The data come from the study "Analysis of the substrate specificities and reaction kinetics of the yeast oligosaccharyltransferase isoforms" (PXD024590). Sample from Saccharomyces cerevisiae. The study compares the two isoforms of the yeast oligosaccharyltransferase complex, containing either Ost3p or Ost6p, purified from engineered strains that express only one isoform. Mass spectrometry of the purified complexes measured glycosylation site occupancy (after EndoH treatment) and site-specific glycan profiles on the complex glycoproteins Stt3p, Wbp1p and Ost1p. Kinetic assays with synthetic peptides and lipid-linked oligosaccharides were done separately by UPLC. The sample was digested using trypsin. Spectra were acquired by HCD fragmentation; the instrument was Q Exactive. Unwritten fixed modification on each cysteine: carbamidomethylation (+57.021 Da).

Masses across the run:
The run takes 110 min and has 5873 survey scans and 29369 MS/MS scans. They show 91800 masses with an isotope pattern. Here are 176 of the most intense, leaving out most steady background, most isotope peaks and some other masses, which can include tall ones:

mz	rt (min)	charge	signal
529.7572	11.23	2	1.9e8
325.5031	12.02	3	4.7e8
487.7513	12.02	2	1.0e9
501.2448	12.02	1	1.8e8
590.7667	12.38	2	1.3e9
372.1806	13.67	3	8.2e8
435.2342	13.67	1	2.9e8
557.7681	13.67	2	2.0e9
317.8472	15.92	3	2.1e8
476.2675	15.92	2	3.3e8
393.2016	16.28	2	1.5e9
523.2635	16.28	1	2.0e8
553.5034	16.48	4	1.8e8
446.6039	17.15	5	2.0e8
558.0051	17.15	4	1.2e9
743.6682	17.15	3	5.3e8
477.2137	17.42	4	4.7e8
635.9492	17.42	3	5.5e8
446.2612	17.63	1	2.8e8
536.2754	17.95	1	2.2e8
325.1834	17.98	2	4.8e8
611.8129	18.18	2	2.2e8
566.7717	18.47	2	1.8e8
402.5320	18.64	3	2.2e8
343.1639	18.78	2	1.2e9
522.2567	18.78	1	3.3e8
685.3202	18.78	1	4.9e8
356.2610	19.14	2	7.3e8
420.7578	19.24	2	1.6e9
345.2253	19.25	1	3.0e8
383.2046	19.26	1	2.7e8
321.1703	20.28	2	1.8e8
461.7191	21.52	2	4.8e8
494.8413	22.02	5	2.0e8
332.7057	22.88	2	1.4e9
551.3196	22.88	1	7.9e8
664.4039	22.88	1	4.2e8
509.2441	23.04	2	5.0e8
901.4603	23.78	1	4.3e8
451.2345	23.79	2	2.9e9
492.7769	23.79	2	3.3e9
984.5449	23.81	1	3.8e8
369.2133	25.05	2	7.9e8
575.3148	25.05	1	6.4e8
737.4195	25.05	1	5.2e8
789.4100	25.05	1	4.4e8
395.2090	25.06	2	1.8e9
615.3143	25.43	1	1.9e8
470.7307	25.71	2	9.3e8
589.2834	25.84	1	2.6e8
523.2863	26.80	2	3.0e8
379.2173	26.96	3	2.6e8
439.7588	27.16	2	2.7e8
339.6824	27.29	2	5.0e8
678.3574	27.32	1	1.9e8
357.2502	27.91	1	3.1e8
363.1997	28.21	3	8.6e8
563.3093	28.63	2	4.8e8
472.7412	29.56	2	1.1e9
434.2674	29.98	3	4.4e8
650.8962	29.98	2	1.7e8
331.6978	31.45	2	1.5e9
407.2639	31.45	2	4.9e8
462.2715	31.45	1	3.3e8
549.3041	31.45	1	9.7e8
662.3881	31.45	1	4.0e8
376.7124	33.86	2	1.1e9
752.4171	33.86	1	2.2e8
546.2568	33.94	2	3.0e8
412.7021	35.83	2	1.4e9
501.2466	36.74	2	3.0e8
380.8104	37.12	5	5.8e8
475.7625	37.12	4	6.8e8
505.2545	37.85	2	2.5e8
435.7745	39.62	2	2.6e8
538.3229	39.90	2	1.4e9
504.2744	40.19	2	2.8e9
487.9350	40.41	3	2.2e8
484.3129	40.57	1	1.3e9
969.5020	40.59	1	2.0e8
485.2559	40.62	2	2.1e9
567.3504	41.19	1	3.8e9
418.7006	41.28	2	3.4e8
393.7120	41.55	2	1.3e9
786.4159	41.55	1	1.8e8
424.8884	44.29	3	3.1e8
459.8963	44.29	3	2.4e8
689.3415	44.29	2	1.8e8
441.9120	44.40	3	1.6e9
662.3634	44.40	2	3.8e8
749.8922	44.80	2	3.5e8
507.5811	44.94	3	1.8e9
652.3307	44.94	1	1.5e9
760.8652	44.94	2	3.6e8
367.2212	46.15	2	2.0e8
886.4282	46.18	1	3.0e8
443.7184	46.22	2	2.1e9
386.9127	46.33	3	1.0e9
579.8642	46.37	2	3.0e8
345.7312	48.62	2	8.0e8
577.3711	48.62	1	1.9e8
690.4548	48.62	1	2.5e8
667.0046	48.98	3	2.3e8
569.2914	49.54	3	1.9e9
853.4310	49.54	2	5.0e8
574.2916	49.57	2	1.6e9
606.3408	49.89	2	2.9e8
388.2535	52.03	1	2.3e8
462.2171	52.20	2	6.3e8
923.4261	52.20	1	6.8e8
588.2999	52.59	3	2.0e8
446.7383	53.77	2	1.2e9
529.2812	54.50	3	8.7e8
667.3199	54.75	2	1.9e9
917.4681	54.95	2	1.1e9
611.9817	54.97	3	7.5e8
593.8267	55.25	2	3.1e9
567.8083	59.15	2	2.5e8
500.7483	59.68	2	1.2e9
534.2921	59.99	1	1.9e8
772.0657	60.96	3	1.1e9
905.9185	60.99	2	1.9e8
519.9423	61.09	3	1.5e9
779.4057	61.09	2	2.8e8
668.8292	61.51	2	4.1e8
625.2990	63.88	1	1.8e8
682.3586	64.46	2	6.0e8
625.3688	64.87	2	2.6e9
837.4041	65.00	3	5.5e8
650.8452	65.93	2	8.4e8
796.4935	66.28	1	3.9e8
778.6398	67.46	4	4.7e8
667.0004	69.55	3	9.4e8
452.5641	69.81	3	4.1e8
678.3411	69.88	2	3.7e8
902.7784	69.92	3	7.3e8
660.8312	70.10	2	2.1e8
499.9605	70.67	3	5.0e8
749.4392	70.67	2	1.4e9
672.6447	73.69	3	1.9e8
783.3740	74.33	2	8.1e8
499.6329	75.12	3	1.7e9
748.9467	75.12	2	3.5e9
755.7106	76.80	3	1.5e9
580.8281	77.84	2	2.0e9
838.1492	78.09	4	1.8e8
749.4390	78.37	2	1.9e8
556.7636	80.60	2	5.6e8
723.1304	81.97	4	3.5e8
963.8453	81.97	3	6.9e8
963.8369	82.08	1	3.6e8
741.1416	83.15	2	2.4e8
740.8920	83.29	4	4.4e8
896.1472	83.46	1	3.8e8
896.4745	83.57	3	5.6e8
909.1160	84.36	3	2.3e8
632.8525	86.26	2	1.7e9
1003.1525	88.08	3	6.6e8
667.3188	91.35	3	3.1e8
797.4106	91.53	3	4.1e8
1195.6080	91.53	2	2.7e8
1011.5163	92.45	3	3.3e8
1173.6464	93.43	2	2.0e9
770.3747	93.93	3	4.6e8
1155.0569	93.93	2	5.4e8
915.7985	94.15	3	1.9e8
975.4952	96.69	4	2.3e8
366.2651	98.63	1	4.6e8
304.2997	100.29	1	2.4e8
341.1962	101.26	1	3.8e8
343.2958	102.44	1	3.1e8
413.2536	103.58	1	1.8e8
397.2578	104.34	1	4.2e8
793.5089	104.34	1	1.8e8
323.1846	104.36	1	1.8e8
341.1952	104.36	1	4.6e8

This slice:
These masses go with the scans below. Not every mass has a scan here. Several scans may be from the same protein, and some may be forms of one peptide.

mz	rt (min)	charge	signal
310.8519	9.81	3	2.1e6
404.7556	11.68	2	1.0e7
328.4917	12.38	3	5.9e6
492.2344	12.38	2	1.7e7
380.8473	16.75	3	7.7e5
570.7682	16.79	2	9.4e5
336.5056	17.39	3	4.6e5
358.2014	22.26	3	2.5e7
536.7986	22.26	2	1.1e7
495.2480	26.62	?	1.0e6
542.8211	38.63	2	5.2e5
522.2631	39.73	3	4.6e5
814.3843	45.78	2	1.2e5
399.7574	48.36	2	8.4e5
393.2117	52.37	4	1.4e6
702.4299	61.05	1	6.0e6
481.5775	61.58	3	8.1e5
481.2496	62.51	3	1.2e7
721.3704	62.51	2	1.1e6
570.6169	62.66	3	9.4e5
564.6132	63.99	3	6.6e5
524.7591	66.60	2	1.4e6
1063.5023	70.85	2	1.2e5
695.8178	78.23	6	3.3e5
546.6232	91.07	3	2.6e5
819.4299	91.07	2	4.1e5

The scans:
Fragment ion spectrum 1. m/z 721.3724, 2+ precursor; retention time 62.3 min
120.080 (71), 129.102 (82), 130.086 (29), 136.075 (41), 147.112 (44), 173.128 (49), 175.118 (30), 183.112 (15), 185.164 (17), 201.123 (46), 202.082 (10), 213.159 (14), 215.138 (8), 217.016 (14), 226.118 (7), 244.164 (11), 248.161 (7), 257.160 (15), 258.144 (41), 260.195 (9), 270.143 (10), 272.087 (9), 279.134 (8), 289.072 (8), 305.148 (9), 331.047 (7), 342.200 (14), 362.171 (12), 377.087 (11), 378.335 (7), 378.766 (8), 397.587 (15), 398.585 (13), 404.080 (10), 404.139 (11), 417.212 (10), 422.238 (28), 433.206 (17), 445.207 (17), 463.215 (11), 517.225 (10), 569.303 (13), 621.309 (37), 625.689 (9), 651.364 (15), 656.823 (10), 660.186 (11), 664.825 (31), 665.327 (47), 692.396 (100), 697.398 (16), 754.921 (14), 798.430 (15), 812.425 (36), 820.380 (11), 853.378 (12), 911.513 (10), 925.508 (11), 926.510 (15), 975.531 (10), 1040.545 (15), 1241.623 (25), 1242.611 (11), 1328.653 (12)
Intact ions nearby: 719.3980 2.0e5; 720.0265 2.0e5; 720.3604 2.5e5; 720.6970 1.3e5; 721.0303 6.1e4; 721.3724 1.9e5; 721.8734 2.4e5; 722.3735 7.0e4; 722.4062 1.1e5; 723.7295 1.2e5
Best match: ISSNDLDKFFQK
Est. probability: 0.99
From: Nucleoporin NUP49/NSP49 (NUP49, Q02199)
Peaks accounted for:
mz,ion
147.112,y1
422.238,y3
569.303,y4
697.398,y5
812.425,y6
925.508,y7
1040.545,y8
1241.623,y10
621.309,y10++
1328.653,y11
664.825,y11++
201.123,b2
517.225,b5
129.102,y1-H2O
130.086,y1-NH3
257.160,y2-H2O
258.144,y2-NH3
183.112,b2-H2O
270.143,b3-H2O
173.128,a2
202.082,int(SN)
404.139,int(SSND)
120.080,imm F
665.327,y11++ 13C

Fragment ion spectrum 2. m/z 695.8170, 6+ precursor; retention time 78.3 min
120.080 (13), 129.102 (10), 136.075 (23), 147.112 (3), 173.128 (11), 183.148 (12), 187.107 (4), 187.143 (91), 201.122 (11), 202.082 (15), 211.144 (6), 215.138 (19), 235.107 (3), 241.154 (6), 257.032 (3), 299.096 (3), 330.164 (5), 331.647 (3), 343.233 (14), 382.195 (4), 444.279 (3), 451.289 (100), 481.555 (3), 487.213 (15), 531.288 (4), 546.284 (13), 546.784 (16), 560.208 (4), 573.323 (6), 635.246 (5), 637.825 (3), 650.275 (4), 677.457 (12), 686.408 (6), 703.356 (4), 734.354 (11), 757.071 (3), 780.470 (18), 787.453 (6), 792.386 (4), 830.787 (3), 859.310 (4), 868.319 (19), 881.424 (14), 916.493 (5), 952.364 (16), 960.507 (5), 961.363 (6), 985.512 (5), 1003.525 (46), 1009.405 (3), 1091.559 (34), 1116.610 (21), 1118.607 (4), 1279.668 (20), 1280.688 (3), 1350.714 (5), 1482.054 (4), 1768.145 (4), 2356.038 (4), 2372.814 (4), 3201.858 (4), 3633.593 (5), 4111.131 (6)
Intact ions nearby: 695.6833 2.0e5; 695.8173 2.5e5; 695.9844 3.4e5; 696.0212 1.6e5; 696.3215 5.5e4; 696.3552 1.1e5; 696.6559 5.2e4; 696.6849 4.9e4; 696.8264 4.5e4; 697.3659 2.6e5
Best match: DNHDAYEHHNQDSDGVSLVNSDNSLSNIPLFSSTFHR via the M+1 peak
Est. probability: 0.55
Competing matches: anything else (0.45)
From: Glycerol-3-phosphate O-acyltransferase 1 (SCT1, P32784), if the peptide is right
Peaks accounted for:
mz,ion
734.354,y6
881.424,y7
1091.559,y9
546.284,y9++
703.356,y12++
560.208,b9++
868.319,b15++
961.363,b17++
859.310,b15-H2O++
952.364,b17-H2O++
1009.405,b18-NH3++
202.082,a2
120.080,imm F
136.075,imm Y
546.784,y9++ 13C

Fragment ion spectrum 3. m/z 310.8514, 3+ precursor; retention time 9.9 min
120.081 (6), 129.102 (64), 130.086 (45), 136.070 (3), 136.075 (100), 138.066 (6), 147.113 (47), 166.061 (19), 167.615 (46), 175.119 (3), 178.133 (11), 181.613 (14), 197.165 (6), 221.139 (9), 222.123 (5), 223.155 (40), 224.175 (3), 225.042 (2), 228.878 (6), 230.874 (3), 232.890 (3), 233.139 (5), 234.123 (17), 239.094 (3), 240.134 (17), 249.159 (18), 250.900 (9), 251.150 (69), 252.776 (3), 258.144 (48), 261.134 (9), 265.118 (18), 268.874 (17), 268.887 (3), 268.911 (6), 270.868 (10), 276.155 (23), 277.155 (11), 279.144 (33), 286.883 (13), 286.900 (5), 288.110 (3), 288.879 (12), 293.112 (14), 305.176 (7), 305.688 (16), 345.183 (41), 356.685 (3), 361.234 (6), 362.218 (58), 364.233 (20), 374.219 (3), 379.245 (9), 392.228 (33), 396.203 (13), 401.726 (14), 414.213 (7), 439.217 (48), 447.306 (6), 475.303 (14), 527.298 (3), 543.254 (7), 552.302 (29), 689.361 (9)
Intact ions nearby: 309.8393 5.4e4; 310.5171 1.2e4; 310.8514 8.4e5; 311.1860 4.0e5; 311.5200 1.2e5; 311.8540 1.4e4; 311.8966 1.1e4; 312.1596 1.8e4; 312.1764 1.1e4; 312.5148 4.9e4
Best match: KIHLYEK
Est. probability: 0.99
From: Nucleoporin NUP49/NSP49 (NUP49, Q02199)
Peaks accounted for:
mz,ion
147.113,y1
276.155,y2
439.217,y3
552.302,y4
689.361,y5
345.183,y5++
401.726,y6++
379.245,b3
129.102,y1-H2O
130.086,y1-NH3
258.144,y2-H2O
224.175,b2-H2O
361.234,b3-H2O
362.218,b3-NH3
181.613,b3-NH3++
475.303,b4-NH3
305.176,prec-NH3+++
223.155,int(IH-CO)
249.159,int(LY-CO)
251.150,int(IH)
265.118,int(YE-CO)
277.155,int(LY)
293.112,int(YE)
364.233,int(IHL)
414.213,int(HLY)
527.298,int(IHLY)
543.254,int(HLYE)
136.075,imm Y

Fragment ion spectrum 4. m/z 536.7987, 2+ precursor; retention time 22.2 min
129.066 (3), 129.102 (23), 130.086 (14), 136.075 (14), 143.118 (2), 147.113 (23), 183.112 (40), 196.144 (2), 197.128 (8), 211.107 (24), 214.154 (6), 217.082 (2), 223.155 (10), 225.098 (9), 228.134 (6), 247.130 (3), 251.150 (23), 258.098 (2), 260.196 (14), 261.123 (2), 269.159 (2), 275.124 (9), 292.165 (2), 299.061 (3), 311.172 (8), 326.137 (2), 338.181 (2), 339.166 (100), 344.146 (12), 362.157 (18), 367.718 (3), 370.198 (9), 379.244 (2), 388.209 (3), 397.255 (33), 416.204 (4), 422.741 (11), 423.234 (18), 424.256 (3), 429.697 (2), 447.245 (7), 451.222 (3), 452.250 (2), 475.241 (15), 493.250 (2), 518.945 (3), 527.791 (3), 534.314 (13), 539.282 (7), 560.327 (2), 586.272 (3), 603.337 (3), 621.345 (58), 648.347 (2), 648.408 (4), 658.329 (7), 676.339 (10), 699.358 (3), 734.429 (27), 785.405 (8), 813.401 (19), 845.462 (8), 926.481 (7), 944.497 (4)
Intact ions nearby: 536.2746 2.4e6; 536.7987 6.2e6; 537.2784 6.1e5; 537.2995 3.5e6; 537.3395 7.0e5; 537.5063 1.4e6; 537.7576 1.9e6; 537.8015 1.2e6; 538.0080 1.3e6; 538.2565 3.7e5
Best match: (-17.03)-QVQISHHLK
Est. probability: 0.99
From: Nucleoporin NUP49/NSP49 (NUP49, Q02199)
Peaks accounted for:
mz,ion
147.113,y1
260.196,y2
397.255,y3
534.314,y4
621.345,y5
311.172,y5++
734.429,y6
367.718,y6++
211.107,b2
339.166,b3
452.250,b4
539.282,b5
676.339,b6
813.401,b7
926.481,b8
129.102,y1-H2O
130.086,y1-NH3
379.244,y3-H2O
603.337,y5-H2O
845.462,y7-NH3
422.741,y7-H2O++
423.234,y7-NH3++
658.329,b6-H2O
183.112,a2
424.256,a4
648.347,a6
785.405,a7
527.791,prec-H2O++
223.155,int(HL-CO)
225.098,int(SH)
228.134,int(VQ)
247.130,int(HH-CO)
251.150,int(HL)
275.124,int(HH)
338.181,int(ISH)
344.146,int(SHH-H2O)
362.157,int(SHH)
388.209,int(HHL)
475.241,int(ISHH)

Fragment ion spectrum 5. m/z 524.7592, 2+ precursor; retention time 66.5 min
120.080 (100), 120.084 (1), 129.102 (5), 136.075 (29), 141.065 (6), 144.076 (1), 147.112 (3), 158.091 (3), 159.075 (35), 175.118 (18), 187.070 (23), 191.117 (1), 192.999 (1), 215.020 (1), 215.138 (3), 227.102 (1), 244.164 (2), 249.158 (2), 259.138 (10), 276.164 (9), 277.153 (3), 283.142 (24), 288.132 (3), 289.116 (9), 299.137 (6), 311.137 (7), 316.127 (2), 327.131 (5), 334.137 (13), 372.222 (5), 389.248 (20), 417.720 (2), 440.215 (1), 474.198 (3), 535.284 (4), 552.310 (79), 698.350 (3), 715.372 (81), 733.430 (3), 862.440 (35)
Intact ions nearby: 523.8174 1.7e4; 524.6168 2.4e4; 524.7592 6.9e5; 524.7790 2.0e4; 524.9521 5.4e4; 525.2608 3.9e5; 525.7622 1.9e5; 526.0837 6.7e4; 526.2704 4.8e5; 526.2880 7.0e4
Best match: DAFYYLTR
Est. probability: 0.99
From: Protein SUR7 (SUR7, P54003)
Peaks accounted for:
mz,ion
175.118,y1
276.164,y2
389.248,y3
552.310,y4
715.372,y5
862.440,y6
187.070,b2
334.137,b3
158.091,y1-NH3
259.138,y2-NH3
372.222,y3-NH3
535.284,y4-NH3
698.350,y5-NH3
316.127,b3-H2O
159.075,a2
215.138,int(LT)
249.158,int(YL-CO)
277.153,int(YL)
283.142,int(FY-CO)
299.137,int(YY-CO)
311.137,int(FY)
327.131,int(YY)
440.215,int(YYL)
474.198,int(FYY)
120.080,imm F
136.075,imm Y

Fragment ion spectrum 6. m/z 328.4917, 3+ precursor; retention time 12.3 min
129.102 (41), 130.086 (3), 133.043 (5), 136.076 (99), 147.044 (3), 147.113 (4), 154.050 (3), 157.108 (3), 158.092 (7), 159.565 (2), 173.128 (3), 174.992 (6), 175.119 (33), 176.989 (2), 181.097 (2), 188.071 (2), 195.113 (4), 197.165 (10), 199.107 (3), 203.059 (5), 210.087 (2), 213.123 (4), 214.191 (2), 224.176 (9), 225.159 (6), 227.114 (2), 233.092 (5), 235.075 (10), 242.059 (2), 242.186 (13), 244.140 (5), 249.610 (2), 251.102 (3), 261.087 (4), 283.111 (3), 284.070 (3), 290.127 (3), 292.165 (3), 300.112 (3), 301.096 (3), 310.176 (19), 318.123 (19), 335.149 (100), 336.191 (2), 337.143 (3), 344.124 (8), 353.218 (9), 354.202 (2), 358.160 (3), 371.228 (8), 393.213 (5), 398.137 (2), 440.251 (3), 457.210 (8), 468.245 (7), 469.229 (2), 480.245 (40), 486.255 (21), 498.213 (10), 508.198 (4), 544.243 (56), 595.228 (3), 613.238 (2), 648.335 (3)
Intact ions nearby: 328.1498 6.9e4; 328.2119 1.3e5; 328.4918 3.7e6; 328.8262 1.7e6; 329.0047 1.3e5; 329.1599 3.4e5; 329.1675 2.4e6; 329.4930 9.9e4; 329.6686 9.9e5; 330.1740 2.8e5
Best match: KLEDYCR
Est. probability: 0.99
From: Nucleoporin NUP49/NSP49 (NUP49, Q02199)
Peaks accounted for:
mz,ion
175.119,y1
335.149,y2
498.213,y3
249.610,y3++
613.238,y4
242.186,b2
371.228,b3
486.255,b4
157.108,y1-H2O
158.092,y1-NH3
318.123,y2-NH3
159.565,y2-NH3++
595.228,y4-H2O
224.176,b2-H2O
225.159,b2-NH3
353.218,b3-H2O
354.202,b3-NH3
468.245,b4-H2O
469.229,b4-NH3
214.191,a2
358.160,int(LED)
133.043,imm C(cam)
136.076,imm Y

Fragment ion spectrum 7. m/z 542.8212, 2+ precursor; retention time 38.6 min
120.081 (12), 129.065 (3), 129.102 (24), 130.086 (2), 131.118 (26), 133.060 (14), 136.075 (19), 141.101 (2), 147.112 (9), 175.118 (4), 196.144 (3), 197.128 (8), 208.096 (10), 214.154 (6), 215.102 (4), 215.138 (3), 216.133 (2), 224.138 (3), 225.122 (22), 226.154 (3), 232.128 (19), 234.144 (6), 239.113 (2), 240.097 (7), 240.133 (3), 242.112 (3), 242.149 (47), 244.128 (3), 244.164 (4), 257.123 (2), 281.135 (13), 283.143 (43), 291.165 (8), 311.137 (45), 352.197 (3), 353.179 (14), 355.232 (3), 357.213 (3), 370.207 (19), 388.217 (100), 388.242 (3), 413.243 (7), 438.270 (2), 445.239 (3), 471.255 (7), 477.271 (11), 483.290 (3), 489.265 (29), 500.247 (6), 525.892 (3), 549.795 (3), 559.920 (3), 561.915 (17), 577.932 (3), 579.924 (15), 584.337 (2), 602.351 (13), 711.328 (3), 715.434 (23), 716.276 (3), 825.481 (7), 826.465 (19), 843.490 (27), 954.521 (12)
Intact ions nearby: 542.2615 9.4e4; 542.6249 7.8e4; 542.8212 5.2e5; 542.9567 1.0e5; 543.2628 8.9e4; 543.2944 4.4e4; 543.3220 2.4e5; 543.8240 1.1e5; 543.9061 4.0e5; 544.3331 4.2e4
Best match: LQQLLTPGSK
Est. probability: 0.99
From: Nucleoporin NUP49/NSP49 (NUP49, Q02199)
Peaks accounted for:
mz,ion
147.112,y1
234.144,y2
291.165,y3
388.217,y4
489.265,y5
602.351,y6
715.434,y7
843.490,y8
242.149,b2
370.207,b3
483.290,b4
129.102,y1-H2O
130.086,y1-NH3
216.133,y2-H2O
471.255,y5-H2O
584.337,y6-H2O
825.481,y8-H2O
826.465,y8-NH3
413.243,y8-H2O++
954.521,y9-NH3
477.271,y9-H2O++
224.138,b2-H2O
225.122,b2-NH3
352.197,b3-H2O
353.179,b3-NH3
214.154,a2
197.128,int(LT-H2O)
215.138,int(LT)
242.112,int(PGS)
257.123,int(QQ)
355.232,int(QLL)

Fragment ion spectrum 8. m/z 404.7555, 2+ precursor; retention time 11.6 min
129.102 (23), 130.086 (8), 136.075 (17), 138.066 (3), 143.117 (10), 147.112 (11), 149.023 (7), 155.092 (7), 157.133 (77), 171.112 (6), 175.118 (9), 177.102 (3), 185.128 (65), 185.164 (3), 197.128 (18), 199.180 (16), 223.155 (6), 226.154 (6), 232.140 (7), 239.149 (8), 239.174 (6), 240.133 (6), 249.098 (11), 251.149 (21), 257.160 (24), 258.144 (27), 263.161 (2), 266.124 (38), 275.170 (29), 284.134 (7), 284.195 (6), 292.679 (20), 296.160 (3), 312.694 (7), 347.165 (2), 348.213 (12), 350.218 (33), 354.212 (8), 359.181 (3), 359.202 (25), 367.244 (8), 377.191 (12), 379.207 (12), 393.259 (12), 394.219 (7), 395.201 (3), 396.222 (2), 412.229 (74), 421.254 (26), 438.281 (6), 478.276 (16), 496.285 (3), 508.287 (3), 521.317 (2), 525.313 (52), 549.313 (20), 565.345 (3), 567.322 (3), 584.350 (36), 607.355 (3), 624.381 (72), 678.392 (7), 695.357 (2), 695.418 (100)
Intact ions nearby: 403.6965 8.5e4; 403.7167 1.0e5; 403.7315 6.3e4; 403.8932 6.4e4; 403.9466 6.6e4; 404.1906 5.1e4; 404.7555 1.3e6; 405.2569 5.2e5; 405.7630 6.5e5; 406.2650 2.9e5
Best match: IAVLHQK
Est. probability: 0.99
From: Nucleoporin NUP49/NSP49 (NUP49, Q02199)
Peaks accounted for:
mz,ion
147.112,y1
275.170,y2
412.229,y3
525.313,y4
263.161,y4++
624.381,y5
312.694,y5++
695.418,y6
348.213,y6++
185.128,b2
284.195,b3
129.102,y1-H2O
130.086,y1-NH3
257.160,y2-H2O
258.144,y2-NH3
394.219,y3-H2O
395.201,y3-NH3
508.287,y4-NH3
607.355,y5-NH3
678.392,y6-NH3
157.133,a2
143.117,int(AV-CO)
171.112,int(AV)
223.155,int(LH-CO)
251.149,int(LH)
266.124,int(HQ)
350.218,int(VLH)
379.207,int(LHQ)
421.254,int(AVLH)
478.276,int(VLHQ)

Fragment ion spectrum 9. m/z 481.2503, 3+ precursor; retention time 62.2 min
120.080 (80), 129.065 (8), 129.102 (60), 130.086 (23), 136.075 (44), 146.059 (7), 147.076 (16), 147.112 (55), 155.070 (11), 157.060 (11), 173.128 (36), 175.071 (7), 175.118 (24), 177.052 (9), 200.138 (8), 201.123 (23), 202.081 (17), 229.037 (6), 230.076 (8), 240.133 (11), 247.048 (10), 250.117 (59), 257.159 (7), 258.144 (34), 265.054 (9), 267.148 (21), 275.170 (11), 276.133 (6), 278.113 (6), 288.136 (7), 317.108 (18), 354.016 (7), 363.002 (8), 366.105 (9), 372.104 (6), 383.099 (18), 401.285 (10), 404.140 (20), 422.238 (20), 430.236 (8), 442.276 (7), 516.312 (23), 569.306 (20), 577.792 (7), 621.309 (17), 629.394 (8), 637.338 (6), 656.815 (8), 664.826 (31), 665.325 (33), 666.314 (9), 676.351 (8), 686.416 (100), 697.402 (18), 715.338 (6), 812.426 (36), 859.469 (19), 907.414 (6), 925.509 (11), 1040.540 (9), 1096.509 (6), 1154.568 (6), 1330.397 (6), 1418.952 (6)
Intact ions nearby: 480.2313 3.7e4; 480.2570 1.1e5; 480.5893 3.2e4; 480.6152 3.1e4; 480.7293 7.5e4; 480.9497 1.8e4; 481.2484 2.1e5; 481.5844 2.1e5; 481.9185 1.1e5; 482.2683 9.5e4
The same neutral mass as scan 1, at another charge and at about the same time. Shared peaks include that scan's y3, y4, y5, y6, y7, y8, y10++ and y11++.
Best match: ISSNDLDKFFQK
Est. probability: 0.99
From: Nucleoporin NUP49/NSP49 (NUP49, Q02199)
Peaks accounted for:
mz,ion
147.112,y1
275.170,y2
422.238,y3
569.306,y4
697.402,y5
812.426,y6
925.509,y7
1040.540,y8
1154.568,y9
577.792,y9++
621.309,y10++
664.826,y11++
201.123,b2
129.102,y1-H2O
130.086,y1-NH3
257.159,y2-H2O
258.144,y2-NH3
173.128,a2
317.108,int(SND)
404.140,int(SSND)
120.080,imm F
665.325,y11++ 13C

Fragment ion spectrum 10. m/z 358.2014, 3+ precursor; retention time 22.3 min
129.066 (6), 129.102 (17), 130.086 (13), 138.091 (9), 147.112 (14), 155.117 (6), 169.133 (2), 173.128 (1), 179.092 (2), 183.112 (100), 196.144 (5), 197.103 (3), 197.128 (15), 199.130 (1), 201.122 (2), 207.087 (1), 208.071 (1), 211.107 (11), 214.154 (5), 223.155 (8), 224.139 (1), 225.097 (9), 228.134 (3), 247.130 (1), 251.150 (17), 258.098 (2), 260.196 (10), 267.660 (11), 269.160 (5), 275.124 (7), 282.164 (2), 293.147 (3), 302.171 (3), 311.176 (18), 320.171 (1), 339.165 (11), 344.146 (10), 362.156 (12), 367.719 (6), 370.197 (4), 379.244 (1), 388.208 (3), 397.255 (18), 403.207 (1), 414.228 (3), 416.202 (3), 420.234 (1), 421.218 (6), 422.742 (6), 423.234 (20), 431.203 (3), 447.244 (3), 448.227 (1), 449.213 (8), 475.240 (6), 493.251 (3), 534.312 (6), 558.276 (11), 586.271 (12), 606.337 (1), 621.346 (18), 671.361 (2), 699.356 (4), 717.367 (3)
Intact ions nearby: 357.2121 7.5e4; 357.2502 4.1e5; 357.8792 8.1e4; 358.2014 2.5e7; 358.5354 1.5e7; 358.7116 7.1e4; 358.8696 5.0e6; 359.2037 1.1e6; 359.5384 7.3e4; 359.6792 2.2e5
The same neutral mass as scan 4, at another charge and at about the same time. Shared peaks include scan 4's b3, y1, y2, y3, y4, y5, y5++ and y6++.
Best match: (-17.03)-QVQISHHLK
Est. probability: 0.99
From: Nucleoporin NUP49/NSP49 (NUP49, Q02199)
Peaks accounted for:
mz,ion
147.112,y1
260.196,y2
397.255,y3
199.130,y3++
534.312,y4
267.660,y4++
621.346,y5
311.176,y5++
367.719,y6++
211.107,b2
339.165,b3
129.102,y1-H2O
130.086,y1-NH3
379.244,y3-H2O
302.171,y5-H2O++
422.742,y7-H2O++
423.234,y7-NH3++
183.112,a2
173.128,int(IS-CO)
197.103,int(SH-CO)
201.122,int(IS)
207.087,int(SH-H2O)
223.155,int(HL-CO)
225.097,int(SH)
228.134,int(VQ)
247.130,int(HH-CO)
251.150,int(HL)
275.124,int(HH)
344.146,int(SHH-H2O)
362.156,int(SHH)
388.208,int(HHL)
475.240,int(ISHH)

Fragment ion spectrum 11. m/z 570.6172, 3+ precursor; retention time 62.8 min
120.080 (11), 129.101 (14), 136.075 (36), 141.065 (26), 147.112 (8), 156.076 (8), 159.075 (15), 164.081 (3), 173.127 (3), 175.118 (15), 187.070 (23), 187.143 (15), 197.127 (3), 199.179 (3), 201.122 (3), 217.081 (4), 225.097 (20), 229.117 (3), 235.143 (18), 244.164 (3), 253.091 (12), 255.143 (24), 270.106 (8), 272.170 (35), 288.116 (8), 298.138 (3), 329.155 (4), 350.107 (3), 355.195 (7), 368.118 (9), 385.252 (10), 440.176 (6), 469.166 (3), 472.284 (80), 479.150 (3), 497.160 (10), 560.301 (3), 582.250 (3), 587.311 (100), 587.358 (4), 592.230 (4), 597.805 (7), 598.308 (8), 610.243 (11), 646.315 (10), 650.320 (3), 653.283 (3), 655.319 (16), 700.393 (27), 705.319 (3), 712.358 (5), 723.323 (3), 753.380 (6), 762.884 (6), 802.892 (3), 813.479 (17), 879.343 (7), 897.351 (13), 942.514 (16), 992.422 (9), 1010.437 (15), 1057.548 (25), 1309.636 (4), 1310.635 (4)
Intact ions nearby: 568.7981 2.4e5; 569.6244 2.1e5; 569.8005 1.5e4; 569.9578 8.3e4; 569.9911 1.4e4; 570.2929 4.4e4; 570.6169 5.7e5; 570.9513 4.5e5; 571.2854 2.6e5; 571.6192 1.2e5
Best match: ADTIDHDELIDSIPR
Est. probability: 0.99
From: Nucleoporin NUP49/NSP49 (NUP49, Q02199)
Peaks accounted for:
mz,ion
175.118,y1
272.170,y2
385.252,y3
472.284,y4
587.311,y5
700.393,y6
813.479,y7
942.514,y8
1057.548,y9
597.805,y10++
1309.636,y11
655.319,y11++
187.070,b2
288.116,b3
653.283,b6
897.351,b8
1010.437,b9
255.143,y2-NH3
646.315,y11-H2O++
753.380,y13-H2O++
270.106,b3-H2O
879.343,b8-H2O
440.176,b8-H2O++
992.422,b9-H2O
159.075,a2
173.127,int(SI-CO)
201.122,int(SI)
217.081,int(DT)
225.097,int(DH-CO)
229.117,int(ID)
253.091,int(DH)
368.118,int(DHD)
497.160,int(DHDE)
598.308,y10++ 13C
1310.635,y11 13C

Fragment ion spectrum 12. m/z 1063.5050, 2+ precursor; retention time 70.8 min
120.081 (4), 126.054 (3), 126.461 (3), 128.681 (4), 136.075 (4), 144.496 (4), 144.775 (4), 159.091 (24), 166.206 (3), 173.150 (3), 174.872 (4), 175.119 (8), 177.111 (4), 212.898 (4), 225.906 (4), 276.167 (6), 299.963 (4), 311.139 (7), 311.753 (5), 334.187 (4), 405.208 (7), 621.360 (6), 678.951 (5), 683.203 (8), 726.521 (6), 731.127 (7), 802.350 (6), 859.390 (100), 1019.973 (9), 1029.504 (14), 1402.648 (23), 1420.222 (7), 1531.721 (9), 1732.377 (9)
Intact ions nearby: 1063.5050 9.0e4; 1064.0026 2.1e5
Best match: FYWVQGNTTGIPNAGDETR
Est. probability: 0.90
From: Protein SUR7 (SUR7, P54003)
Peaks accounted for:
mz,ion
175.119,y1
276.167,y2
405.208,y3
859.390,y8
1029.504,y10
1402.648,y14
311.139,b2
1531.721,b14-H2O
120.081,imm F
136.075,imm Y
159.091,imm W

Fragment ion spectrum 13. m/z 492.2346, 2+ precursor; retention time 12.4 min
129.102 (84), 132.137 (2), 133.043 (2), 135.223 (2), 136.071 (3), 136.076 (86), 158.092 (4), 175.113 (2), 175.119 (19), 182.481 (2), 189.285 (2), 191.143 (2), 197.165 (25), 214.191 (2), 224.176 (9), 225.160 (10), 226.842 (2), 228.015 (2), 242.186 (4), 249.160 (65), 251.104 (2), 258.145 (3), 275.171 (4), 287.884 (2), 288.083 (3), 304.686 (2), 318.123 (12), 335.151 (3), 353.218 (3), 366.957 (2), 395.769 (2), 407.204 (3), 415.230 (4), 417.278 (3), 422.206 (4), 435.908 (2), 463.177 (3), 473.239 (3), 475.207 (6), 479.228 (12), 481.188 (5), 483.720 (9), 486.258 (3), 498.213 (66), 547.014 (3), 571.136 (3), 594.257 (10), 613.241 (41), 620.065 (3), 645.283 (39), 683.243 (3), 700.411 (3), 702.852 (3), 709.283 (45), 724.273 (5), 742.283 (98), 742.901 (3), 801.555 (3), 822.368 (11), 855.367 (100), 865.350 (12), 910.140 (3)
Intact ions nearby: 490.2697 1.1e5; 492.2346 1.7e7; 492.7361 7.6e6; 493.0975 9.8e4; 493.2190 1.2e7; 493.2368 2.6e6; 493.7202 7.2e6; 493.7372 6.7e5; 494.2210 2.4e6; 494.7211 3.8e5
Same neutral mass as scan 6, at another charge and at about the same time. The peaks in common include that scan's b2, b4, y1, y2, y3 and y4.
Best match: KLEDYCR
Est. probability: 0.99
From: Nucleoporin NUP49/NSP49 (NUP49, Q02199)
Peaks accounted for:
mz,ion
175.119,y1
335.151,y2
498.213,y3
613.241,y4
742.283,y5
855.367,y6
242.186,b2
486.258,b4
158.092,y1-NH3
318.123,y2-NH3
481.188,y3-NH3
724.273,y5-H2O
224.176,b2-H2O
225.160,b2-NH3
353.218,b3-H2O
214.191,a2
483.720,prec-NH3++
133.043,imm C(cam)
136.076,imm Y
Likely interfering peptide: YIDDGM(+15.99)QK (2+, m/z 493.22): y2 275.171, y3 422.206, y4 479.228, y5 594.257, y6 709.283, y7 822.368

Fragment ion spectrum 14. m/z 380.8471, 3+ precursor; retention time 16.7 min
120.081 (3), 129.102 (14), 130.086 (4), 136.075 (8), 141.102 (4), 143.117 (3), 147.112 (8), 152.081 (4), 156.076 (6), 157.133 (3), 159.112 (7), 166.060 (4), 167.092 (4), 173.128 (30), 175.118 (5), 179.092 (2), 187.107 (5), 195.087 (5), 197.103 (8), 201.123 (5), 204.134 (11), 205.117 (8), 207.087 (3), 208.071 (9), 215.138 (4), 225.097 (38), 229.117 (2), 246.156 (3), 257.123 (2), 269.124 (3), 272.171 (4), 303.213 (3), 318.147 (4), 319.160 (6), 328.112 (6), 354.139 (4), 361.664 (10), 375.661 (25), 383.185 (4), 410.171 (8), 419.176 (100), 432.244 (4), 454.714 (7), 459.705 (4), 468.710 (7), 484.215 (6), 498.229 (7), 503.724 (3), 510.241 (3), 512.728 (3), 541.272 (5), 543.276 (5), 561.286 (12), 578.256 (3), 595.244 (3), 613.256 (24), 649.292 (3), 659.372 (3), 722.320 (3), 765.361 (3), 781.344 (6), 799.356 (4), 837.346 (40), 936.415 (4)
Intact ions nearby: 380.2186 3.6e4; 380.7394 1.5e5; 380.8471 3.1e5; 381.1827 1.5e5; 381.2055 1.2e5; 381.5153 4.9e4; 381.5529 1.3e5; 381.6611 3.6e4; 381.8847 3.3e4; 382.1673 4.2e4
Best match: SHERPDDVSV
Est. probability: 0.99
From: Protein SUR7 (SUR7, P54003)
Peaks accounted for:
mz,ion
205.117,y2
225.097,b2
354.139,b3
510.241,b4
722.320,b6
361.664,b6++
837.346,b7
419.176,b7++
936.415,b8
468.710,b8++
187.107,y2-H2O
207.087,b2-H2O
410.171,b7-H2O++
459.705,b8-H2O++
197.103,a2
328.112,int(PDD)
484.215,int(RPDD)
498.229,int(ERPD)

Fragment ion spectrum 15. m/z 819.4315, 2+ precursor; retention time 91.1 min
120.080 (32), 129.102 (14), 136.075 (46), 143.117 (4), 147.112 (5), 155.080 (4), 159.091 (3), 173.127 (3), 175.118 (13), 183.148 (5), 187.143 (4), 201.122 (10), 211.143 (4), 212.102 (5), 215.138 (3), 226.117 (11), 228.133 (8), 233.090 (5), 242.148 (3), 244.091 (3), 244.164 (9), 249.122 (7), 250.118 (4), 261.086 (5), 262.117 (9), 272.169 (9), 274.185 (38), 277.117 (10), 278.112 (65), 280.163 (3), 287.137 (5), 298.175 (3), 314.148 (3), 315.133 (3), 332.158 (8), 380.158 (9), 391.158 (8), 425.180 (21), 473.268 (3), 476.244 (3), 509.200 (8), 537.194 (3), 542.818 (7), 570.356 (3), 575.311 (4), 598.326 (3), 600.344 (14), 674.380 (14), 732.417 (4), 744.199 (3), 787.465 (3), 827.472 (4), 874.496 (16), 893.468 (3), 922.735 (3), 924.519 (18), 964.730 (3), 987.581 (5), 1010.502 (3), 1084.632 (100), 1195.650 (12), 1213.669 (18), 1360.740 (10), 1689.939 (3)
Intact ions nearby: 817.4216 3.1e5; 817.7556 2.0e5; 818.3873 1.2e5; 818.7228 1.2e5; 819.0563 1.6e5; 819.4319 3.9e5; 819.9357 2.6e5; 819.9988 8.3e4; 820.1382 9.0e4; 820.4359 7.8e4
Best match: YNFEPLSIVVSDVR
Est. probability: 0.99
From: ER-derived vesicles protein ERV41 (ERV41, Q04651)
Peaks accounted for:
mz,ion
175.118,y1
274.185,y2
476.244,y4
575.311,y5
674.380,y6
787.465,y7
874.496,y8
987.581,y9
1084.632,y10
542.818,y10++
1213.669,y11
1360.740,y12
278.112,b2
425.180,b3
261.086,b2-NH3
537.194,b4-NH3
250.118,a2
173.127,int(LS-CO)
183.148,int(PL-CO)
201.122,int(LS)
211.143,int(PL)
249.122,int(FE-CO)
262.117,int(NF)
277.117,int(FE)
280.163,int(PLS-H2O)
298.175,int(PLS)
391.158,int(NFE)
120.080,imm F
136.075,imm Y

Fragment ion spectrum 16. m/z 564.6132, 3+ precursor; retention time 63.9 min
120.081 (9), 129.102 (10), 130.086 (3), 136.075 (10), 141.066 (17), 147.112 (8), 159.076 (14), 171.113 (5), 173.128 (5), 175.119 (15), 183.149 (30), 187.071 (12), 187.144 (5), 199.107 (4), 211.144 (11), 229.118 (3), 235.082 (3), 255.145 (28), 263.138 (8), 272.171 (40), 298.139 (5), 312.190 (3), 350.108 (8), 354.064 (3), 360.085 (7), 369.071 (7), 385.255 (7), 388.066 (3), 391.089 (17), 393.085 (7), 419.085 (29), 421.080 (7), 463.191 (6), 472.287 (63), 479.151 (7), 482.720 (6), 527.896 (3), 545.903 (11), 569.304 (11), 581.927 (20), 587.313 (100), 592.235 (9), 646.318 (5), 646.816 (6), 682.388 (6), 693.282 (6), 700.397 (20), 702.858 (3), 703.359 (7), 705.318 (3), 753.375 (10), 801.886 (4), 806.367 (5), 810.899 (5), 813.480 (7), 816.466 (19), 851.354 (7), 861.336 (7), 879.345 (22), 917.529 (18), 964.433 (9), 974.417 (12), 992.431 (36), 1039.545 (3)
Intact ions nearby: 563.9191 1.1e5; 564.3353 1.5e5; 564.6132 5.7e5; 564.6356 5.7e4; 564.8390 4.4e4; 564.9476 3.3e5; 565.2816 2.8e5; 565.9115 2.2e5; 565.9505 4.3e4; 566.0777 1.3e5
Relative to scan 11, this peptide measures about 18.01 Da lighter. Recurring here: that scan's b2, y1, y2, y3, y4, y5, y6 and y7. Shifted by that mass, divided by the ion's charge: scan 11's b8 to 879.345, b9 to 992.431, y9 to 1039.545, y11++ to 646.318.
Best match: ADTIDHD(-18.01)ELIDSIPR
Est. probability: 0.55
Competing matches: ADTID(-18.01)HDELIDSIPR (0.20); ADTIDHDE(-18.01)LIDSIPR (0.15)
These differ only in where the modification sits.
From: Nucleoporin NUP49/NSP49 (NUP49, Q02199)
Peaks accounted for, assuming the first:
mz,ion
175.119,y1
272.171,y2
385.255,y3
472.287,y4
587.313,y5
700.397,y6
813.480,y7
1039.545,y9
646.318,y11++
702.858,y12++
753.375,y13++
810.899,y14++
187.071,b2
879.345,b8
992.431,b9
255.145,y2-NH3
569.304,y5-H2O
682.388,y6-H2O
801.886,y14-H2O++
861.336,b8-H2O
974.417,b9-H2O
159.076,a2
851.354,a8
964.433,a9
183.149,int(IP-CO)
211.144,int(IP)
229.118,int(ID)
235.082,int(HD(-18.01))
350.108,int(DHD(-18.01))
463.191,int(IDHD(-18.01))
479.151,int(DHD(-18.01)E)
646.816,y11++ 13C

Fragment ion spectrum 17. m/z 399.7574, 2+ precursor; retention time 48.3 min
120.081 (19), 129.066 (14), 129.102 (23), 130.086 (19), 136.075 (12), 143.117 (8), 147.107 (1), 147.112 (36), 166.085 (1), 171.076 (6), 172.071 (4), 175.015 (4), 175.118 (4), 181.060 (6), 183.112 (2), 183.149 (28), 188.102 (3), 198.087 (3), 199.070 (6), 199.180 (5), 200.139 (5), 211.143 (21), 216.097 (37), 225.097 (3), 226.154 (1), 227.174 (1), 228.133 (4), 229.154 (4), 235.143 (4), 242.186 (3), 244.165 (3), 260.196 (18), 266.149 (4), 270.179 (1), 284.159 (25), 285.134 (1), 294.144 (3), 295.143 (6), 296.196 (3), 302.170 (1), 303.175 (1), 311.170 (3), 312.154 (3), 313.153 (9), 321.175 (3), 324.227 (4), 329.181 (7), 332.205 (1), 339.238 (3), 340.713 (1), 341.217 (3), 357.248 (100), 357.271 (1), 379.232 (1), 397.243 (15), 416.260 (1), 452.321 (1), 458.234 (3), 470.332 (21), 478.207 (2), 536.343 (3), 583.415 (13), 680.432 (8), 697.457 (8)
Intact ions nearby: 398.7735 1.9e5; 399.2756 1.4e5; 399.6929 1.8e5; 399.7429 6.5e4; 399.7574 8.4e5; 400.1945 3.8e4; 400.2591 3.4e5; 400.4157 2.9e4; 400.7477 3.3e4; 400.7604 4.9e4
Best match: TNLLPLK
Est. probability: 0.99
From: Glycerol-3-phosphate O-acyltransferase 1 (SCT1, P32784)
Peaks accounted for:
mz,ion
147.112,y1
260.196,y2
357.248,y3
470.332,y4
583.415,y5
697.457,y6
216.097,b2
329.181,b3
129.102,y1-H2O
130.086,y1-NH3
242.186,y2-H2O
339.238,y3-H2O
452.321,y4-H2O
680.432,y6-NH3
198.087,b2-H2O
199.070,b2-NH3
311.170,b3-H2O
312.154,b3-NH3
188.102,a2
183.149,int(LP-CO)
199.180,int(LL-CO)
200.139,int(NL-CO)
211.143,int(LP)
227.174,int(LL)
228.133,int(NL)
324.227,int(LLP)
341.217,int(NLL)

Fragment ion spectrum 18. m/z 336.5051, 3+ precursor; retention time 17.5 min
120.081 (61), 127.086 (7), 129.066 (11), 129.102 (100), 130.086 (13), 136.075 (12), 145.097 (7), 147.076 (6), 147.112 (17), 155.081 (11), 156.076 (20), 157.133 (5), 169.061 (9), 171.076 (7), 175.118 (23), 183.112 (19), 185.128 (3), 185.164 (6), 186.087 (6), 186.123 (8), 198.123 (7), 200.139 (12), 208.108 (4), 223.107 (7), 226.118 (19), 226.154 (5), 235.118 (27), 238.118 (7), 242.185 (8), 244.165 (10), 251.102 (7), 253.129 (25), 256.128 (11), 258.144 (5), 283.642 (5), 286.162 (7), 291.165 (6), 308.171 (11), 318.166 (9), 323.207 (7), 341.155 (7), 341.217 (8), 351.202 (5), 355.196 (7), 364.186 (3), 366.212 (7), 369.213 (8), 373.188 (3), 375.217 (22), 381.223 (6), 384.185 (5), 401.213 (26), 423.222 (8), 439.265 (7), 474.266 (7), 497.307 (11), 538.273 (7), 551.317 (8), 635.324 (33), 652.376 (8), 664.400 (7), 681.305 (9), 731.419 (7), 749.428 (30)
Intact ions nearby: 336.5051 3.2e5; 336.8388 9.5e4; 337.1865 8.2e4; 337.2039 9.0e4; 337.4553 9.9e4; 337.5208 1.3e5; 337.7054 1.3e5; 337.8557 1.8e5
Best match: FPQPHPER
Est. probability: 0.90
From: Lanosterol synthase ERG7 (ERG7, P38604)
Peaks accounted for:
mz,ion
175.118,y1
401.213,y3
538.273,y4
635.324,y5
318.166,y5++
373.188,b3
384.185,y3-NH3
120.081,imm F

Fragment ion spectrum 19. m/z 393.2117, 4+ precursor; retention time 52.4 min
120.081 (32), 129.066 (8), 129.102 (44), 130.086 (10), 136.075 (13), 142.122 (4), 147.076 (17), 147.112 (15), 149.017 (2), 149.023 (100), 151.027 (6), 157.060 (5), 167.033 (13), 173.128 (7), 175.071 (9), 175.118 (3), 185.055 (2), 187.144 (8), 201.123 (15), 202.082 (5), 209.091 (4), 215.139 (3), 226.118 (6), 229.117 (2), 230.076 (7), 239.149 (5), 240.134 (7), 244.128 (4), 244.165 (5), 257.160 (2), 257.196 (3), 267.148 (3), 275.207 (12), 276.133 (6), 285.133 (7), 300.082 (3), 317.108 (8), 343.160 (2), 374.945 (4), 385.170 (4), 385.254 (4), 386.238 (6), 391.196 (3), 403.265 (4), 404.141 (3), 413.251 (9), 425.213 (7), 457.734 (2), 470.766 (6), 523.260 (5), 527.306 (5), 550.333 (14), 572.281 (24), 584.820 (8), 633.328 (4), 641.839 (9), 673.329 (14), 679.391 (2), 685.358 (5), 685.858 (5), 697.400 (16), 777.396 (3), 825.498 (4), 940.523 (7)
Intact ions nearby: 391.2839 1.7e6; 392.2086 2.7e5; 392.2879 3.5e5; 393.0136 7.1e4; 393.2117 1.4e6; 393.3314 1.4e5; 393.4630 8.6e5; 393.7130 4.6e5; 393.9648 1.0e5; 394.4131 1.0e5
Against scan 1, the neutral mass is about 128.09 Da heavier. Shared peaks include that scan's b2 and y1. Shifted by that mass, divided by the ion's charge: scan 1's y3 to 550.333 (y4 here), y4 to 697.400 (y5 here), y5 to 825.498 (y6 here), y6 to 940.523 (y7 here), y10++ to 685.358 (y11++ here).
Best match: ISSNDLDKFFQKK
Est. probability: 0.99
From: Nucleoporin NUP49/NSP49 (NUP49, Q02199)
Peaks accounted for:
mz,ion
147.112,y1
275.207,y2
403.265,y3
550.333,y4
697.400,y5
825.498,y6
413.251,y6++
940.523,y7
470.766,y7++
527.306,y8++
584.820,y9++
641.839,y10++
685.358,y11++
201.123,b2
129.102,y1-H2O
130.086,y1-NH3
257.196,y2-H2O
385.254,y3-H2O
386.238,y3-NH3
633.328,y10-NH3++
385.170,b4-NH3
173.128,a2
317.108,int(SND)
343.160,int(NDL)
391.196,int(DKF)
404.141,int(SSND)
120.081,imm F
685.858,y11++ 13C

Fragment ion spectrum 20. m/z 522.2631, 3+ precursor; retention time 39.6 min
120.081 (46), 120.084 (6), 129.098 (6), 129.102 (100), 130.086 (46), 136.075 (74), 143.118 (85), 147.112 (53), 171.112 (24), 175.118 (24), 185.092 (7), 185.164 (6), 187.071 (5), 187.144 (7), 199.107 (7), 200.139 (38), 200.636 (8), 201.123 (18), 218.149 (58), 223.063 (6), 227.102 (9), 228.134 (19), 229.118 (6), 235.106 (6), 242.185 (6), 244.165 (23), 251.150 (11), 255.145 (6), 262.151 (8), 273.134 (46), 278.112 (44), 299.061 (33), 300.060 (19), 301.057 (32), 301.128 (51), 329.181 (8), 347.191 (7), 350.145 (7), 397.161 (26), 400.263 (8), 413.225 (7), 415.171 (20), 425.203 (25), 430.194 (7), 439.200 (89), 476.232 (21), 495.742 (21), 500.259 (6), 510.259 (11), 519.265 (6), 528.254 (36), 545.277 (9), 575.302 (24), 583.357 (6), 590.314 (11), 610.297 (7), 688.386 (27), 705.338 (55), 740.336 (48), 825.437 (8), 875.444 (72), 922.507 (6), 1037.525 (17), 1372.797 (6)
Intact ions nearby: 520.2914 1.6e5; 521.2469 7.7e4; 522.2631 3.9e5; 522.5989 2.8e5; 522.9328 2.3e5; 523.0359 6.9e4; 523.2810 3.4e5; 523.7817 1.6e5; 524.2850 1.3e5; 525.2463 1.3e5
Best match: HYNLPDHLVEEAK
Est. probability: 0.99
From: Glycerol-3-phosphate O-acyltransferase 1 (SCT1, P32784)
Peaks accounted for:
mz,ion
147.112,y1
218.149,y2
347.191,y3
476.232,y4
575.302,y5
688.386,y6
825.437,y7
413.225,y7++
1037.525,y9
519.265,y9++
301.128,b2
415.171,b3
528.254,b4
740.336,b6
439.200,b7++
495.742,b8++
545.277,b9++
129.102,y1-H2O
130.086,y1-NH3
200.139,y2-H2O
201.123,y2-NH3
329.181,y3-H2O
510.259,y9-H2O++
397.161,b3-H2O
430.194,b7-H2O++
273.134,a2
500.259,a4
228.134,int(NL)
229.118,int(VE)
251.150,int(HL)
278.112,int(YN)
350.145,int(PDH)
136.075,imm Y

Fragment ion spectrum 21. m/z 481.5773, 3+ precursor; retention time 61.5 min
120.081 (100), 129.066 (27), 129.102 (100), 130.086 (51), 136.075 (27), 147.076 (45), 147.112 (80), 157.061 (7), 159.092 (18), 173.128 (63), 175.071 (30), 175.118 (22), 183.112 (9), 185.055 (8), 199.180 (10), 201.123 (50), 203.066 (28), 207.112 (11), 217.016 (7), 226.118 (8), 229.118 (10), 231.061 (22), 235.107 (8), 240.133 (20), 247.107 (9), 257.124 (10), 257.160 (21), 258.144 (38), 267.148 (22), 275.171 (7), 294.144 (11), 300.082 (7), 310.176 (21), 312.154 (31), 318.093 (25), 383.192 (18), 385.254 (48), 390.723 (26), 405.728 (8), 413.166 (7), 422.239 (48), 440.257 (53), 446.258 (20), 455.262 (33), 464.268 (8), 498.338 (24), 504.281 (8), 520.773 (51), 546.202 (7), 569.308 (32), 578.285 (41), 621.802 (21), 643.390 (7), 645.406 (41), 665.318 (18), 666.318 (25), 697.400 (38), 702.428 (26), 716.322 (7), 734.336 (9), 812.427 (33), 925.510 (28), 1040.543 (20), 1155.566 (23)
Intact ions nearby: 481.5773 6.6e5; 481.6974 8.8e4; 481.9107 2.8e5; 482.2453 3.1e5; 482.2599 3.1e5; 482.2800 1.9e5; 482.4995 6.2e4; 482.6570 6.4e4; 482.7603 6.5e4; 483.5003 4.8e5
Compared with scan 1, the neutral mass is about 0.98 Da heavier. Recurring here: scan 1's b2, y1, y3, y4, y5, y6, y7 and y8. Moved by the same mass, divided by the ion's charge: scan 1's y10++ to 621.802, y11++ to 665.318.
Best match: ISSN(+0.98)DLDKFFQK
Est. probability: 0.99
From: Nucleoporin NUP49/NSP49 (NUP49, Q02199)
Peaks accounted for:
mz,ion
147.112,y1
275.171,y2
422.239,y3
569.308,y4
697.400,y5
812.427,y6
925.510,y7
1040.543,y8
520.773,y8++
1155.566,y9
578.285,y9++
621.802,y10++
665.318,y11++
201.123,b2
129.102,y1-H2O
130.086,y1-NH3
257.160,y2-H2O
258.144,y2-NH3
183.112,b2-H2O
173.128,a2
147.076,int(SS-CO)
157.061,int(SS-H2O)
175.071,int(SS)
185.055,int(SN(+0.98)-H2O)
203.066,int(SN(+0.98))
229.118,int(DL)
231.061,int(N(+0.98)D)
300.082,int(SN(+0.98)D-H2O)
318.093,int(SN(+0.98)D)
504.281,int(LDKF)
120.081,imm F

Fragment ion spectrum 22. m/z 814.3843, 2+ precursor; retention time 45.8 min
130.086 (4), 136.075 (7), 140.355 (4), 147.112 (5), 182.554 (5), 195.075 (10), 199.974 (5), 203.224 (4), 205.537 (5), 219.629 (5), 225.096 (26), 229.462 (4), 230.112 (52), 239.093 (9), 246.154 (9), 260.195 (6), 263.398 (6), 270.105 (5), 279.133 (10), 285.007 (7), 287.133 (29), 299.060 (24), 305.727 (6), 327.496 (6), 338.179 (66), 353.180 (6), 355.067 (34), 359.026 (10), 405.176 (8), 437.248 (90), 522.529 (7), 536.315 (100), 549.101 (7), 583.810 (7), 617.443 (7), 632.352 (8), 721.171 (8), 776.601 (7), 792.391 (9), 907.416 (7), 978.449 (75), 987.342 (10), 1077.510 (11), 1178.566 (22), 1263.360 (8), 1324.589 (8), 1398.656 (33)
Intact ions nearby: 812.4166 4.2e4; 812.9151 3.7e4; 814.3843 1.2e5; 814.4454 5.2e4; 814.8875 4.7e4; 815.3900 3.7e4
Best match: TQGYTVADCTAEAIK
Est. probability: 0.99
From: Lanosterol synthase ERG7 (ERG7, P38604)
Peaks accounted for:
mz,ion
147.112,y1
260.195,y2
632.352,y6
792.391,y7
907.416,y8
978.449,y9
1077.510,y10
1178.566,y11
1398.656,y13
230.112,b2
287.133,b3
130.086,y1-NH3
1324.589,y12-NH3
270.105,b3-NH3
136.075,imm Y

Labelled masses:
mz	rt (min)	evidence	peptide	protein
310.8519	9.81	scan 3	KIHLYEK	NUP49
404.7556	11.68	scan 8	IAVLHQK	NUP49
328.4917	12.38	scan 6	KLEDYCR	NUP49
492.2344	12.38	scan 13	KLEDYCR	NUP49
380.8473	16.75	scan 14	SHERPDDVSV	SUR7
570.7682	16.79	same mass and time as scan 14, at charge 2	SHERPDDVSV	SUR7
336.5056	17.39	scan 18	FPQPHPER	ERG7
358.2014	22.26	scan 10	(-17.03)-QVQISHHLK	NUP49
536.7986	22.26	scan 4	(-17.03)-QVQISHHLK	NUP49
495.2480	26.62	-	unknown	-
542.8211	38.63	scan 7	LQQLLTPGSK	NUP49
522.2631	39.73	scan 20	HYNLPDHLVEEAK	SCT1
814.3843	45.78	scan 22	TQGYTVADCTAEAIK	ERG7
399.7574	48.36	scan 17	TNLLPLK	SCT1
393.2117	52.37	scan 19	ISSNDLDKFFQKK	NUP49
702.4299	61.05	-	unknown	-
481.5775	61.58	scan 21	ISSN(+0.98)DLDKFFQK	NUP49
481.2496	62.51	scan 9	ISSNDLDKFFQK	NUP49
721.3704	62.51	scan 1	ISSNDLDKFFQK	NUP49
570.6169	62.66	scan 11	ADTIDHDELIDSIPR	NUP49
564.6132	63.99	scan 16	ADTIDHD(-18.01)ELIDSIPR (site uncertain)	NUP49
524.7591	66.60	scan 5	DAFYYLTR	SUR7
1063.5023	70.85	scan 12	FYWVQGNTTGIPNAGDETR	SUR7
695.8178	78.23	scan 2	DNHDAYEHHNQDSDGVSLVNSDNSLSNIPLFSSTFHR via the M+1 peak (uncertain)	SCT1, if the peptide is right
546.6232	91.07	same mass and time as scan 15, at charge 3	YNFEPLSIVVSDVR	ERV41
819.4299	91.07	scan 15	YNFEPLSIVVSDVR	ERV41

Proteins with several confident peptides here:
- Scans 1, 3, 4, 6, 7, 8, 9, 10, 11, 13, 16, 19 and 21: 8 peptides of Nucleoporin NUP49/NSP49 (NUP49, Q02199). These scans cover residues 287-310, 354-389 and 457-463 of its 472 residues.
- Scans 5, 12 and 14: 3 peptides of Protein SUR7 (SUR7, P54003). These scans cover residues 41-59, 107-114 and 293-302 of its 302 residues.
- Scans 17 and 20: 2 peptides of Glycerol-3-phosphate O-acyltransferase 1 (SCT1, P32784). These scans cover residues 259-265 and 414-426 of its 759 residues. Scan 2 may belong here too.
- Scans 18 and 22: 2 peptides of Lanosterol synthase ERG7 (ERG7, P38604). These scans cover residues 57-64 and 449-463 of its 731 residues.